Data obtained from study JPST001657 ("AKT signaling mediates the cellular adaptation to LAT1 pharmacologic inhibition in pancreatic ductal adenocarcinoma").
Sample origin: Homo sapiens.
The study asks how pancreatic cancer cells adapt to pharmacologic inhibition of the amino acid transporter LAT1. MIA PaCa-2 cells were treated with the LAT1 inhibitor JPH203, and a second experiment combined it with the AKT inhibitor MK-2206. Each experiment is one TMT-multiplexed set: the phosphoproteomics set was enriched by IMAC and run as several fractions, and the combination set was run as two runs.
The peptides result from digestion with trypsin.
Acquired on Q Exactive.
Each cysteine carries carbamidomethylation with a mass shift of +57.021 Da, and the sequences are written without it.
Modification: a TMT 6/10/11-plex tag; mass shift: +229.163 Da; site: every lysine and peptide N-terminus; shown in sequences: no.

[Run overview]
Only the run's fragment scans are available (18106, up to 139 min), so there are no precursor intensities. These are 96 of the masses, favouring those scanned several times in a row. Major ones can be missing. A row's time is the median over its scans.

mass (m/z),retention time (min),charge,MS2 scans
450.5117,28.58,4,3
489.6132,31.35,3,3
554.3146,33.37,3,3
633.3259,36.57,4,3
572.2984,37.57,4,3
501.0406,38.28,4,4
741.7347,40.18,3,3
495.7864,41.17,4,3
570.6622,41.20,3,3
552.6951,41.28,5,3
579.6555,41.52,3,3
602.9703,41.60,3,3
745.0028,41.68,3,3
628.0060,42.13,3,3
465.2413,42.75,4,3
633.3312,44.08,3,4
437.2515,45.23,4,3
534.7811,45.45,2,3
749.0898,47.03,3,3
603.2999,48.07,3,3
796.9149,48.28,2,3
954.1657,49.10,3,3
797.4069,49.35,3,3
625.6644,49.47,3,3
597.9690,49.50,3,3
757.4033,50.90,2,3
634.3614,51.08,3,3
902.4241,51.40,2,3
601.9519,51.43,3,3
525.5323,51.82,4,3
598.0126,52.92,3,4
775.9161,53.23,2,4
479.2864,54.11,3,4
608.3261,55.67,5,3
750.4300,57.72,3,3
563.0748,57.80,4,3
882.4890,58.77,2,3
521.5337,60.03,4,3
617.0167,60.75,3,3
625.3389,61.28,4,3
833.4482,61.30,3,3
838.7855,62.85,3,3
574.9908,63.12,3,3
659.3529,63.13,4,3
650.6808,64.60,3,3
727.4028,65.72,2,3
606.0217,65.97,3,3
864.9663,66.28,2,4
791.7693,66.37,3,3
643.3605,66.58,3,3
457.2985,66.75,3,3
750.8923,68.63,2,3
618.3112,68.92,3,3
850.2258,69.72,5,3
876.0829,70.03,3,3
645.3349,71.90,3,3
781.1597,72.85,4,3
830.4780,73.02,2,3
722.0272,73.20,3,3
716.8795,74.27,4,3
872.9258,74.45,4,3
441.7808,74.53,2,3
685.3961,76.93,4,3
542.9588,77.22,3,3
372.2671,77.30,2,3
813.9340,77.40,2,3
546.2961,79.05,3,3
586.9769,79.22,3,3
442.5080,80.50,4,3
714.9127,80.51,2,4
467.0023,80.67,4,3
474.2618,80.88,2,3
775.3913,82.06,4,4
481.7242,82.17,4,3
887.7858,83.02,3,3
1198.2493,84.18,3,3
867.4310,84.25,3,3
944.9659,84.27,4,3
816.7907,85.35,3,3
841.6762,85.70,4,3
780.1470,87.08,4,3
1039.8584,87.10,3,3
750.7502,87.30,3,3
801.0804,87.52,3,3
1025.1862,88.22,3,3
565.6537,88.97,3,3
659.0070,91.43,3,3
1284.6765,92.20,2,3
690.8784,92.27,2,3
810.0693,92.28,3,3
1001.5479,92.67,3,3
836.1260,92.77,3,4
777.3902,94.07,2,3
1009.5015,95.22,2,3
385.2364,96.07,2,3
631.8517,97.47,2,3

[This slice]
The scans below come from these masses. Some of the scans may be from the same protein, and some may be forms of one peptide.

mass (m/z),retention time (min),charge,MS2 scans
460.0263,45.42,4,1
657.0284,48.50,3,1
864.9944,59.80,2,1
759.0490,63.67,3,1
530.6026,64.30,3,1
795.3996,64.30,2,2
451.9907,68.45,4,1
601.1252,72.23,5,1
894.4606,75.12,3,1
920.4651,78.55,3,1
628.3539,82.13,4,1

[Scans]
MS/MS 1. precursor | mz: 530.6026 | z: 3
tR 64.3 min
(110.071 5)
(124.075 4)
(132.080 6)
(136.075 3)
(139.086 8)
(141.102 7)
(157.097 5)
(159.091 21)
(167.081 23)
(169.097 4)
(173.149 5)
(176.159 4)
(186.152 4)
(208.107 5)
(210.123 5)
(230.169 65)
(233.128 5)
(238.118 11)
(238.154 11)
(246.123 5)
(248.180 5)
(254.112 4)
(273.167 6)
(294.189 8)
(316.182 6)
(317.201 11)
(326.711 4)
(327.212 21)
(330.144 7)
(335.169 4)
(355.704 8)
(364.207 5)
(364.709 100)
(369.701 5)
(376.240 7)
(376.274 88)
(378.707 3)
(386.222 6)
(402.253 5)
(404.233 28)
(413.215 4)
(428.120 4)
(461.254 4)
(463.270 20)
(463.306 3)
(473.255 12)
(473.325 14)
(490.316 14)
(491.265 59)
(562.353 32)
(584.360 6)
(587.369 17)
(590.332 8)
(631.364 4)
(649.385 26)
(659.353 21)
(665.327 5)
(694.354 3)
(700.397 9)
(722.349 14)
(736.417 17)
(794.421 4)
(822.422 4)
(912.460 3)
Ions assigned: imm(W) = 159.091 | cleaved tag = 230.169 | y2-NH3 2+ = 273.167 | b1 = 317.201 | a2 = 376.240 | y1 = 376.274 | b2-H2O = 386.222 | b2 = 404.233 | a3 = 463.270 | b3-H2O = 473.255 | b3 = 491.265 | y2 = 562.353 | b4 = 590.332 | y3 = 649.385 | b5-H3PO4 = 659.353 | y4 = 736.417
Ranking:
- SSSVS(ph)PSSWK: 99%
From: Chromosome alignment-maintaining phosphoprotein 1 (CHAMP1, Q96JM3)

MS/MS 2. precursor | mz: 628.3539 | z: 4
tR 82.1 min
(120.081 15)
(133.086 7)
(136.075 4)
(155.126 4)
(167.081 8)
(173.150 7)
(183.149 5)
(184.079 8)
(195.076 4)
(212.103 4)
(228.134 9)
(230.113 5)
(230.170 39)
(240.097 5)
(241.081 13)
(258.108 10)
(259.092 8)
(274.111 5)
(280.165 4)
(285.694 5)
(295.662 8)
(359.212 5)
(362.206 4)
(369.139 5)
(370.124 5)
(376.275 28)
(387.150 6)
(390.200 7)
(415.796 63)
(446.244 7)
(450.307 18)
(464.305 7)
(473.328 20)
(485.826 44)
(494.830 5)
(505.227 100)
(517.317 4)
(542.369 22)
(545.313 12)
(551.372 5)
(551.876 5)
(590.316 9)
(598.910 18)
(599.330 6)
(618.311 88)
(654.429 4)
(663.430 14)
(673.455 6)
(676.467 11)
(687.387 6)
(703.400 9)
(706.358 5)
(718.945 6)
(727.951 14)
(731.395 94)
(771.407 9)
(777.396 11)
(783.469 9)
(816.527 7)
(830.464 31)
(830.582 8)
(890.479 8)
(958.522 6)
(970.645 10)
Ions assigned: internal VQ = 228.134 | internal QE-CO = 230.113 | cleaved tag = 230.170 | internal QE-H2O = 240.097 | internal EE-H2O = 241.081 | internal QE = 258.108 | internal EE = 259.092 | a1 = 362.206 | internal QEE-H2O = 369.139 | y1 = 376.275 | internal QEE = 387.150 | b1 = 390.200 | y3 2+ = 415.796 | y4-H3PO4 2+ = 450.307 | y5-H3PO4 2+ = 485.826 | b2 = 505.227 | y6-H3PO4 2+ = 542.369 | a3 = 590.316 | y7-H3PO4 2+ = 598.910 | b3 = 618.311 | y8-H3PO4 2+ = 663.430 | a4 = 703.400 | y9-H3PO4 2+ = 727.951 | b4 = 731.395 | b5 = 830.464 | y3 = 830.582 | b6 = 958.522 | y5-H3PO4 = 970.645
Ranking:
- CDILVQEELLAS(ph)PKK: 99%
From: Chromosome alignment-maintaining phosphoprotein 1 (CHAMP1, Q96JM3)

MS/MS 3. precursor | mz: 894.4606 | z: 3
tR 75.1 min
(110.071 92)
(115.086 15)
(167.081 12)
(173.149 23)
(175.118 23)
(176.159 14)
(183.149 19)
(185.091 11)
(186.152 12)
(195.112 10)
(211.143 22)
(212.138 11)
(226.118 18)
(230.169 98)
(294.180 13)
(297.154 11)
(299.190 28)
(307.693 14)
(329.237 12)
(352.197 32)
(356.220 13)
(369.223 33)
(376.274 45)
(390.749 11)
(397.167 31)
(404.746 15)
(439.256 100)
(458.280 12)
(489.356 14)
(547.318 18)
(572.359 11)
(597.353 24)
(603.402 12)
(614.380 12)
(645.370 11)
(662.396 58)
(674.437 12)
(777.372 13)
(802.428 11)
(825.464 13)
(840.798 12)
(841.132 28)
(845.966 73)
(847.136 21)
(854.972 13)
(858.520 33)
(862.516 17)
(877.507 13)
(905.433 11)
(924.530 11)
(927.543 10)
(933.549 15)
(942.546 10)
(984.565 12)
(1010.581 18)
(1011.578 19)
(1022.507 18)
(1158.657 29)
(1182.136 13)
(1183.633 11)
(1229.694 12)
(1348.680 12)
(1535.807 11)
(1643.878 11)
Ions assigned: imm(H) = 110.071 | cleaved tag = 230.169 | y1 = 376.274 | b1 = 397.167 | y2 = 489.356 | y3 = 603.402 | y4 = 674.437 | b5-H2O = 777.372 | b6-H3PO4 = 825.464 | y6 = 858.520 | b6-H2O = 905.433 | b7-H3PO4 = 924.530 | y7-H3PO4 = 927.543 | b7 = 1022.507
Ranking:
- S(ph)PTLSQVHSPLVTS(ph)PSANLK: 50%
- S(ph)PTLSQVHS(ph)PLVTSPSANLK: 35%
- none of these: 15%
The fragments leave the site open.
From: B-cell CLL/lymphoma 9-like protein (BCL9L, Q86UU0)

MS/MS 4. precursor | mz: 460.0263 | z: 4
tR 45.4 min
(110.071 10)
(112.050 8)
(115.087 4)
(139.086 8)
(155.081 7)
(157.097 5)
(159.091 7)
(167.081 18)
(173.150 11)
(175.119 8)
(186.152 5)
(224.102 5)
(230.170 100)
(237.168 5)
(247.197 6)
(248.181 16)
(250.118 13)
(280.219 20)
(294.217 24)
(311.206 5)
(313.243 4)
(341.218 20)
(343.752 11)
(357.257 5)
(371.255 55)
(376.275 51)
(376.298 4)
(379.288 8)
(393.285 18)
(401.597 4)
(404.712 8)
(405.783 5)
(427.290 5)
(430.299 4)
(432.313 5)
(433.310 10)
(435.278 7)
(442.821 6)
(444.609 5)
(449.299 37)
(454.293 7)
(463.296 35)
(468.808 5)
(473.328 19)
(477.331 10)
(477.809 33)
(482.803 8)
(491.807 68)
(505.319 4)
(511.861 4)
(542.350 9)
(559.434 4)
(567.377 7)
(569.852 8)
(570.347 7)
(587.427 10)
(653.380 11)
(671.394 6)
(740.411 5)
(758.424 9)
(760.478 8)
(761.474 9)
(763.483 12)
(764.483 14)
Ions assigned: cleaved tag = 230.170 | y2 2+ = 237.168 | b1 2+ = 294.217 | b3 2+ = 371.255 | y1 = 376.275 | b5-H2O 2+ = 454.293 | b5 2+ = 463.296 | y2 = 473.328 | b6-H2O 2+ = 482.803 | b6 2+ = 491.807 | y3 = 542.350 | a1 = 559.434 | b1 = 587.427 | y4-H2O = 653.380 | y4 = 671.394 | y5-H2O = 740.411 | y5 = 758.424
Ranking:
- KPGPSGPSES(-h2o)PK: 85%
- none of these: 15%
From: Chromosome alignment-maintaining phosphoprotein 1 (CHAMP1, Q96JM3)

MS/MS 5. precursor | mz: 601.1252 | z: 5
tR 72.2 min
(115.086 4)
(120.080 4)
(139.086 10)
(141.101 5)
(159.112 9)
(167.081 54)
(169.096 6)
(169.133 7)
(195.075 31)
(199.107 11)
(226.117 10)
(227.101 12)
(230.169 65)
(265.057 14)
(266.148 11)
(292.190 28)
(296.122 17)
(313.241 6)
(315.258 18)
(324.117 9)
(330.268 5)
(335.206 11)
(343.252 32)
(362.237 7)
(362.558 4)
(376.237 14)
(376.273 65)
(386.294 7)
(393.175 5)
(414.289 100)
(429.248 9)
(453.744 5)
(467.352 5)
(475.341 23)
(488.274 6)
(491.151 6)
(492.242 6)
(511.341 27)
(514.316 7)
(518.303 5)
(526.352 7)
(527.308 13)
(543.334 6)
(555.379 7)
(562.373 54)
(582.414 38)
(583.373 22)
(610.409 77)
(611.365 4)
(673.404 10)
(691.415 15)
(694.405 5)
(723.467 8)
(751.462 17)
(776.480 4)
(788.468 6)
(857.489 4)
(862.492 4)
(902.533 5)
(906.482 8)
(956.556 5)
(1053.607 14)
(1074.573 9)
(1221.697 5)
Ions assigned: internal AP-CO = 141.101 | internal AP = 169.096 | internal PE-CO = 199.107 | internal PQ = 226.117 | internal PE = 227.101 | cleaved tag = 230.169 | internal PS(ph) = 265.057 | internal PAP = 266.148 | a1 = 315.258 | b1 = 343.252 | y1 = 376.273 | a2 = 386.294 | b2 = 414.289 | y6-H3PO4 2+ = 429.248 | y2 = 475.341 | internal PS(ph)PE = 491.151 | b3 = 511.341 | internal KPA = 526.352 | y8-H3PO4 2+ = 527.308 | y3 = 562.373 | a4 = 582.414 | internal PQK = 583.373 | b4 = 610.409 | y4-H2O = 673.404 | y4 = 691.415 | internal PQKPA = 751.462 | b6-H3PO4 = 776.480 | y5 = 788.468 | y6-H3PO4 = 857.489 | y13-H3PO4 2+ = 902.533 | y7-H3PO4 = 956.556 | y8-H3PO4 = 1053.607 | y10-H3PO4 = 1221.697
Ranking:
- LAPVPS(ph)PEPQKPAPVS(ph)PESVK: 99%
From: Chromosome alignment-maintaining phosphoprotein 1 (CHAMP1, Q96JM3)

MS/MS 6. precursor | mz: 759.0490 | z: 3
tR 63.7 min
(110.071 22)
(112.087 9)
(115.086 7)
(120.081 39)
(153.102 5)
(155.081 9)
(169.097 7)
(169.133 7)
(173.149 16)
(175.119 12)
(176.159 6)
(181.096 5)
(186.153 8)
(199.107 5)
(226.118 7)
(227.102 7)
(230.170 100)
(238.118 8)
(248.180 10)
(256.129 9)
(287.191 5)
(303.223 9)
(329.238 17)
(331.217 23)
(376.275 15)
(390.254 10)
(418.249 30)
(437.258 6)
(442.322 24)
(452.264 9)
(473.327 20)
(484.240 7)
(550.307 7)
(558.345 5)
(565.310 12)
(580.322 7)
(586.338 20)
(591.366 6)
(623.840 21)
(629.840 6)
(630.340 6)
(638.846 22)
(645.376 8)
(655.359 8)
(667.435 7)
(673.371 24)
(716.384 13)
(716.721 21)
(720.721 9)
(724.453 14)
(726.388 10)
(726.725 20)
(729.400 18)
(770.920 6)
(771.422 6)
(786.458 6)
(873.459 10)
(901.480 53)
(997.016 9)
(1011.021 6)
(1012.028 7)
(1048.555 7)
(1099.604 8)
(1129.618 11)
Ions assigned: imm(R-NH3) = 112.087 | imm(F) = 120.081 | y1 = 175.119 | cleaved tag = 230.170 | internal SPA-H2O = 238.118 | internal SPA = 256.129 | a1 = 303.223 | b1 = 331.217 | a2 = 390.254 | b2 = 418.249 | y6-H3PO4 2+ = 452.264 | internal PASLD = 484.240 | a4 = 558.345 | y8-H3PO4 2+ = 565.310 | b4 = 586.338 | y9-H3PO4 2+ = 638.846 | a5 = 645.376 | b5-H2O = 655.359 | b5 = 673.371 | parent-H3PO4 3+ = 726.388 | parent-H3PO4 3+ 13C = 726.725 | b6 = 786.458 | b7 = 901.480 | b8 = 1048.555 | y8-H3PO4 = 1129.618
Ranking:
- TSPASLDFPES(ph)QKSSR: 40%
- TSPASLDFPESQKSS(ph)R: 30%
- TSPASLDFPESQKS(ph)SR: 25%
The fragments leave the site open.
From: Chromosome alignment-maintaining phosphoprotein 1 (CHAMP1, Q96JM3)

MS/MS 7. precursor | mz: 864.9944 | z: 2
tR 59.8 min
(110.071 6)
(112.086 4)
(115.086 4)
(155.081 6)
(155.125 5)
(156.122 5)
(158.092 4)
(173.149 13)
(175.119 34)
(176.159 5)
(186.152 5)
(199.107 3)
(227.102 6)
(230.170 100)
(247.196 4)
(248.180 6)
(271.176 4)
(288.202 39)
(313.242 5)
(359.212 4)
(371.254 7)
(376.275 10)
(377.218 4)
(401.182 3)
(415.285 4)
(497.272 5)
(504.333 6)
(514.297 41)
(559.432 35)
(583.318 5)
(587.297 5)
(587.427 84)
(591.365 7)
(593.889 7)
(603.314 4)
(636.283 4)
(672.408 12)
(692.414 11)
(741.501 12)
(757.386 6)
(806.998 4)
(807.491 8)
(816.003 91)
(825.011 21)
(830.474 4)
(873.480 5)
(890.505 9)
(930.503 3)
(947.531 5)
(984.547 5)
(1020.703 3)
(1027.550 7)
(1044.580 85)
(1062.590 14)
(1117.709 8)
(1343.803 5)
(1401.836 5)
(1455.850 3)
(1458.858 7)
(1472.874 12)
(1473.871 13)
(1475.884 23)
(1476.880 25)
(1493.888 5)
Ions assigned: imm(R-NH3) = 112.086 | internal PG = 155.081 | y1-NH3 = 158.092 | y1 = 175.119 | internal PE-CO = 199.107 | internal PE = 227.102 | cleaved tag = 230.170 | y2-NH3 = 271.176 | y2 = 288.202 | y4-NH3 = 497.272 | y4 = 514.297 | a1 = 559.432 | y5-H3PO4 = 583.318 | b1 = 587.427 | b9-H3PO4 2+ = 672.408 | b3 = 741.501 | parent-H3PO4 2+ = 816.003 | y8-H3PO4 = 890.505 | y9-H3PO4 = 947.531 | y10-H3PO4 = 1044.580 | b7-H3PO4 = 1117.709 | b9-H3PO4 = 1343.803
Ranking:
- KPGPPLS(ph)PEIR: 99%
From: Chromosome alignment-maintaining phosphoprotein 1 (CHAMP1, Q96JM3)

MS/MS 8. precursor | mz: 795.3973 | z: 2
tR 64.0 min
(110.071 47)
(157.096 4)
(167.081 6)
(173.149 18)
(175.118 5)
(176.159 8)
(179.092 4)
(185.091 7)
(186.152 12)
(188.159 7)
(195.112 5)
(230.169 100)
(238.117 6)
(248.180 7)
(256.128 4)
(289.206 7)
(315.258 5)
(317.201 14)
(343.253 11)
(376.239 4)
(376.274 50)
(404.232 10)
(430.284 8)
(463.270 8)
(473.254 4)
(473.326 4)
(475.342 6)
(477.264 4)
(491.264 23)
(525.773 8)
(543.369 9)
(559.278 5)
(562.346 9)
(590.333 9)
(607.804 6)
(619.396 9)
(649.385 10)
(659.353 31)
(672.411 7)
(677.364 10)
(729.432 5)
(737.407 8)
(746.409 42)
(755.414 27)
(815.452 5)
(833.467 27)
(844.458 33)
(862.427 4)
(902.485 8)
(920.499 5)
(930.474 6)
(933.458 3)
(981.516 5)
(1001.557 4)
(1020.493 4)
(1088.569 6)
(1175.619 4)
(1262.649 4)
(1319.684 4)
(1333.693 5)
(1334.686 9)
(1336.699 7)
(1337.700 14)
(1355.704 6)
Same neutral mass as scan 1, at another charge and at about the same time. Recurring here: scan 1's b1, b2, b3, b4, y1, y2 and y3.
Ions assigned: cleaved tag = 230.169 | a1 = 289.206 | b1 = 317.201 | a2 = 376.239 | y1 = 376.274 | b2 = 404.232 | a3 = 463.270 | b3-H2O = 473.254 | b3 = 491.264 | y2 = 562.346 | b4 = 590.333 | y3 = 649.385 | b5-H3PO4 = 659.353 | parent-H3PO4 2+ = 746.409 | y5-H2O = 815.452 | y5 = 833.467 | y6-H3PO4 = 902.485 | b8-H3PO4 = 930.474 | y7-H3PO4 = 1001.557 | y9-H3PO4 = 1175.619
Ranking:
- SSSVS(ph)PSSWK: 85%
- none of these: 15%
From: Chromosome alignment-maintaining phosphoprotein 1 (CHAMP1, Q96JM3)

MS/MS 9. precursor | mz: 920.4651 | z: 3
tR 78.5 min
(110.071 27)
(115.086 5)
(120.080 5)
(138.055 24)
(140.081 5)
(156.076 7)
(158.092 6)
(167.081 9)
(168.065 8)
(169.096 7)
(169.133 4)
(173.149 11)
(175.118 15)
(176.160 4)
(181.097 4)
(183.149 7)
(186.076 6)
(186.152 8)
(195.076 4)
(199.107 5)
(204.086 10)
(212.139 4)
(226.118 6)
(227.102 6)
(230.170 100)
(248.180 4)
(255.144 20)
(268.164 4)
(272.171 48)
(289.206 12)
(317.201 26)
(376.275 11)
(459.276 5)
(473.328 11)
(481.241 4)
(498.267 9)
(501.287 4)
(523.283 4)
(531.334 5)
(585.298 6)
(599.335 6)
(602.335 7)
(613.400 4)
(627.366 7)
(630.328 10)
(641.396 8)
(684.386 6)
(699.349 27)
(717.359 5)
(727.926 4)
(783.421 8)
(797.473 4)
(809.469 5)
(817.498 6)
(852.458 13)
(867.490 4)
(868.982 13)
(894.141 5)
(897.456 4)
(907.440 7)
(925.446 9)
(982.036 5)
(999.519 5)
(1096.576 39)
Ions assigned: imm(F) = 120.080 | y1-NH3 = 158.092 | internal PA = 169.096 | y1 = 175.118 | internal PE-CO = 199.107 | internal PE = 227.102 | cleaved tag = 230.170 | y2-NH3 = 255.144 | internal PAV = 268.164 | y2 = 272.171 | a1 = 289.206 | b1 = 317.201 | y4-NH3 = 481.241 | y4 = 498.267 | b3 = 501.287 | y5 = 585.298 | a4 = 602.335 | b4 = 630.328 | internal PWK = 641.396 | b5-H3PO4 = 699.349 | b10-H3PO4 2+ = 783.421 | y8 = 852.458 | internal PEPWK = 867.490 | y13 2+ = 868.982 | b7-H3PO4 = 925.446 | y15 2+ = 982.036 | y9 = 999.519 | y10 = 1096.576
Ranking:
- SPSES(ph)PEPWKPFPAVSPEPR: 99%
From: Chromosome alignment-maintaining phosphoprotein 1 (CHAMP1, Q96JM3)

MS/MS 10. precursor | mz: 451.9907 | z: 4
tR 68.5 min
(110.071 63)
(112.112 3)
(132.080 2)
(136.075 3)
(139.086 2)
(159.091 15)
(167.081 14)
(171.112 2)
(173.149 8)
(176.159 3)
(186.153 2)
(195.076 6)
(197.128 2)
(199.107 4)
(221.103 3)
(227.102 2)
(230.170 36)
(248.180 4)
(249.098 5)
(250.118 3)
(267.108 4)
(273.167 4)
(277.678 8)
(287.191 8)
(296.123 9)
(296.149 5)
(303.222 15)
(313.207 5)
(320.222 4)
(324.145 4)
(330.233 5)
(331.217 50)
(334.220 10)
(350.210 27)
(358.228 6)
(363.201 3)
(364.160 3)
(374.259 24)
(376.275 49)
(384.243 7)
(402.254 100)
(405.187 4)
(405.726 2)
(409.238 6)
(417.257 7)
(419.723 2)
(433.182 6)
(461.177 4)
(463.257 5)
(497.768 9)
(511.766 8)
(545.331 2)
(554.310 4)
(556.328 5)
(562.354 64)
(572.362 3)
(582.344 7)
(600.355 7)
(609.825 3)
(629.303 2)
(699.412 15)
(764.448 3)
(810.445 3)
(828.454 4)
Ions assigned: imm(H) = 110.071 | imm(W) = 159.091 | internal PT-CO = 171.112 | internal PT = 199.107 | internal PE = 227.102 | cleaved tag = 230.170 | internal EH-H2O = 249.098 | internal EH = 267.108 | y2-NH3 2+ = 273.167 | internal HW-CO = 296.149 | a1 = 303.222 | internal HW = 324.145 | b1 = 331.217 | y3 2+ = 350.210 | internal PEH = 364.160 | a2 = 374.259 | y1 = 376.275 | b2-H2O = 384.243 | b2 = 402.254 | y4-H2O 2+ = 405.726 | y5 2+ = 463.257 | y6-H3PO4 2+ = 497.768 | y2-NH3 = 545.331 | y7-H3PO4 2+ = 554.310 | y2 = 562.354 | a4 = 572.362 | b4-H2O = 582.344 | b4 = 600.355 | y3 = 699.412 | y4-H2O = 810.445 | y4 = 828.454
Ranking:
- TAPTLS(ph)PEHWK: 99%
From: Chromosome alignment-maintaining phosphoprotein 1 (CHAMP1, Q96JM3)

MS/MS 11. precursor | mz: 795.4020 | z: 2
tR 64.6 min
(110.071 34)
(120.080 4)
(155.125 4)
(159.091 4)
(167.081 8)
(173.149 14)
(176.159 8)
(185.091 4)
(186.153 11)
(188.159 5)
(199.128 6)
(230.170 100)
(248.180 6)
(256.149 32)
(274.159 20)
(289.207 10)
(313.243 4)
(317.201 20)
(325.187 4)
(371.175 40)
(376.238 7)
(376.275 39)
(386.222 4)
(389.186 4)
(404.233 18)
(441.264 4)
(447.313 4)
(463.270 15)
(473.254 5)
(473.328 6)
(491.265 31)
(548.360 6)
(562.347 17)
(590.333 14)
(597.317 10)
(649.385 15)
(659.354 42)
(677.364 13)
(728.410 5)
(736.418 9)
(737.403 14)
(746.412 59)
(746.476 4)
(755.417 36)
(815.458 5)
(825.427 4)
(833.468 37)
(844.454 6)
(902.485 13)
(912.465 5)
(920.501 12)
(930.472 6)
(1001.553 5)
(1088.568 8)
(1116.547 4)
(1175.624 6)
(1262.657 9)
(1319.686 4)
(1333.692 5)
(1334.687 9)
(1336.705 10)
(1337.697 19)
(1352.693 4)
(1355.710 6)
The same neutral mass as scan 1, in a different charge state and at about the same time. The peaks in common include that scan's b1, b2, b3, b4, y1, y3 and y4.
Ions assigned: imm(W) = 159.091 | internal PS-H2O = 167.081 | internal PS = 185.091 | cleaved tag = 230.170 | a1 = 289.207 | b1 = 317.201 | a2 = 376.238 | y1 = 376.275 | b2-H2O = 386.222 | b2 = 404.233 | a3 = 463.270 | b3-H2O = 473.254 | b3 = 491.265 | b4 = 590.333 | y3 = 649.385 | b5-H3PO4 = 659.354 | y4 = 736.418 | parent-H3PO4 2+ = 746.412 | y5-H2O = 815.458 | y5 = 833.468 | y6-H3PO4 = 902.485 | b8-H3PO4 = 930.472 | y7-H3PO4 = 1001.553 | b9-H3PO4 = 1116.547 | y9-H3PO4 = 1175.624
Ranking:
- SSSVS(ph)PSSWK: 99%
From: Chromosome alignment-maintaining phosphoprotein 1 (CHAMP1, Q96JM3)

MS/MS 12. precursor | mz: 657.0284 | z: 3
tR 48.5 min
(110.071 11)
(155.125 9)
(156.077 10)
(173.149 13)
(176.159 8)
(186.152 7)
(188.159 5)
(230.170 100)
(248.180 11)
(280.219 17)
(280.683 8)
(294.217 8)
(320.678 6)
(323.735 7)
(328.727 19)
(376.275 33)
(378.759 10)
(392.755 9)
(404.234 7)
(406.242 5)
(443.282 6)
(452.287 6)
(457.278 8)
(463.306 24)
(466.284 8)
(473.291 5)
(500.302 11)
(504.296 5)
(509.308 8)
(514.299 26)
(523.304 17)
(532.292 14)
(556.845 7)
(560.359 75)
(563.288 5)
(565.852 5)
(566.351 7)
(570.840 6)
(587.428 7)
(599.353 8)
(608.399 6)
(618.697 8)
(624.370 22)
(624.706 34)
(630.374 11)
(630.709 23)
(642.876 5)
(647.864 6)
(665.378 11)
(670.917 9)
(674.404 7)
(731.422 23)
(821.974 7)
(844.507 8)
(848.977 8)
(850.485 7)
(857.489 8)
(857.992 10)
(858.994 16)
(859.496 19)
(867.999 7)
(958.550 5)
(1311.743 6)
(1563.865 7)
Ions assigned: cleaved tag = 230.170 | y3 2+ = 280.683 | b1 2+ = 294.217 | b2-H3PO4 2+ = 328.727 | y1 = 376.275 | b3-H3PO4 2+ = 392.755 | b4-H3PO4 2+ = 457.278 | y2 = 463.306 | b5-H3PO4 2+ = 514.299 | y3 = 560.359 | b5 2+ = 563.288 | b6-H3PO4 2+ = 570.840 | b1 = 587.428 | b7-H3PO4 2+ = 599.353 | parent-H3PO4 3+ = 624.370 | parent-H3PO4 3+ 13C = 624.706 | y4 = 674.404 | y5 = 731.422 | y6 = 844.507 | y7 = 958.550 | b8-H3PO4 = 1311.743
Ranking:
- KS(ph)QENLGNPSK: 99%
From: Protein FAM234A (FAM234A, Q9H0X4)

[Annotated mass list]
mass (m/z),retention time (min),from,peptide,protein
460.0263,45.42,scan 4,KPGPSGPSES(-h2o)PK,CHAMP1
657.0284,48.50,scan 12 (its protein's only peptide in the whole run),KS(ph)QENLGNPSK,FAM234A (rests on one peptide)
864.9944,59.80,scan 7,KPGPPLS(ph)PEIR,CHAMP1
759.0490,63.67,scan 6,TSPASLDFPES(ph)QKSSR (site uncertain),CHAMP1
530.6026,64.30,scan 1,SSSVS(ph)PSSWK,CHAMP1
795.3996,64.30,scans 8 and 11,SSSVS(ph)PSSWK,CHAMP1
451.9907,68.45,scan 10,TAPTLS(ph)PEHWK,CHAMP1
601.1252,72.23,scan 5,LAPVPS(ph)PEPQKPAPVS(ph)PESVK,CHAMP1
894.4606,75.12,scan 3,S(ph)PTLSQVHSPLVTS(ph)PSANLK (site uncertain),BCL9L
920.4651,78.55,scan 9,SPSES(ph)PEPWKPFPAVSPEPR,CHAMP1
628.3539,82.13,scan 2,CDILVQEELLAS(ph)PKK,CHAMP1

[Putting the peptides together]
- Scans 1, 2, 4, 5, 6, 7, 8, 9, 10 and 11: 8 peptides of Chromosome alignment-maintaining phosphoprotein 1 (CHAMP1, Q96JM3). These scans cover residues 199-219, 282-301, 372-381, 400-410, 421-431, 458-473, 498-509 and 592-606 of its 812 residues.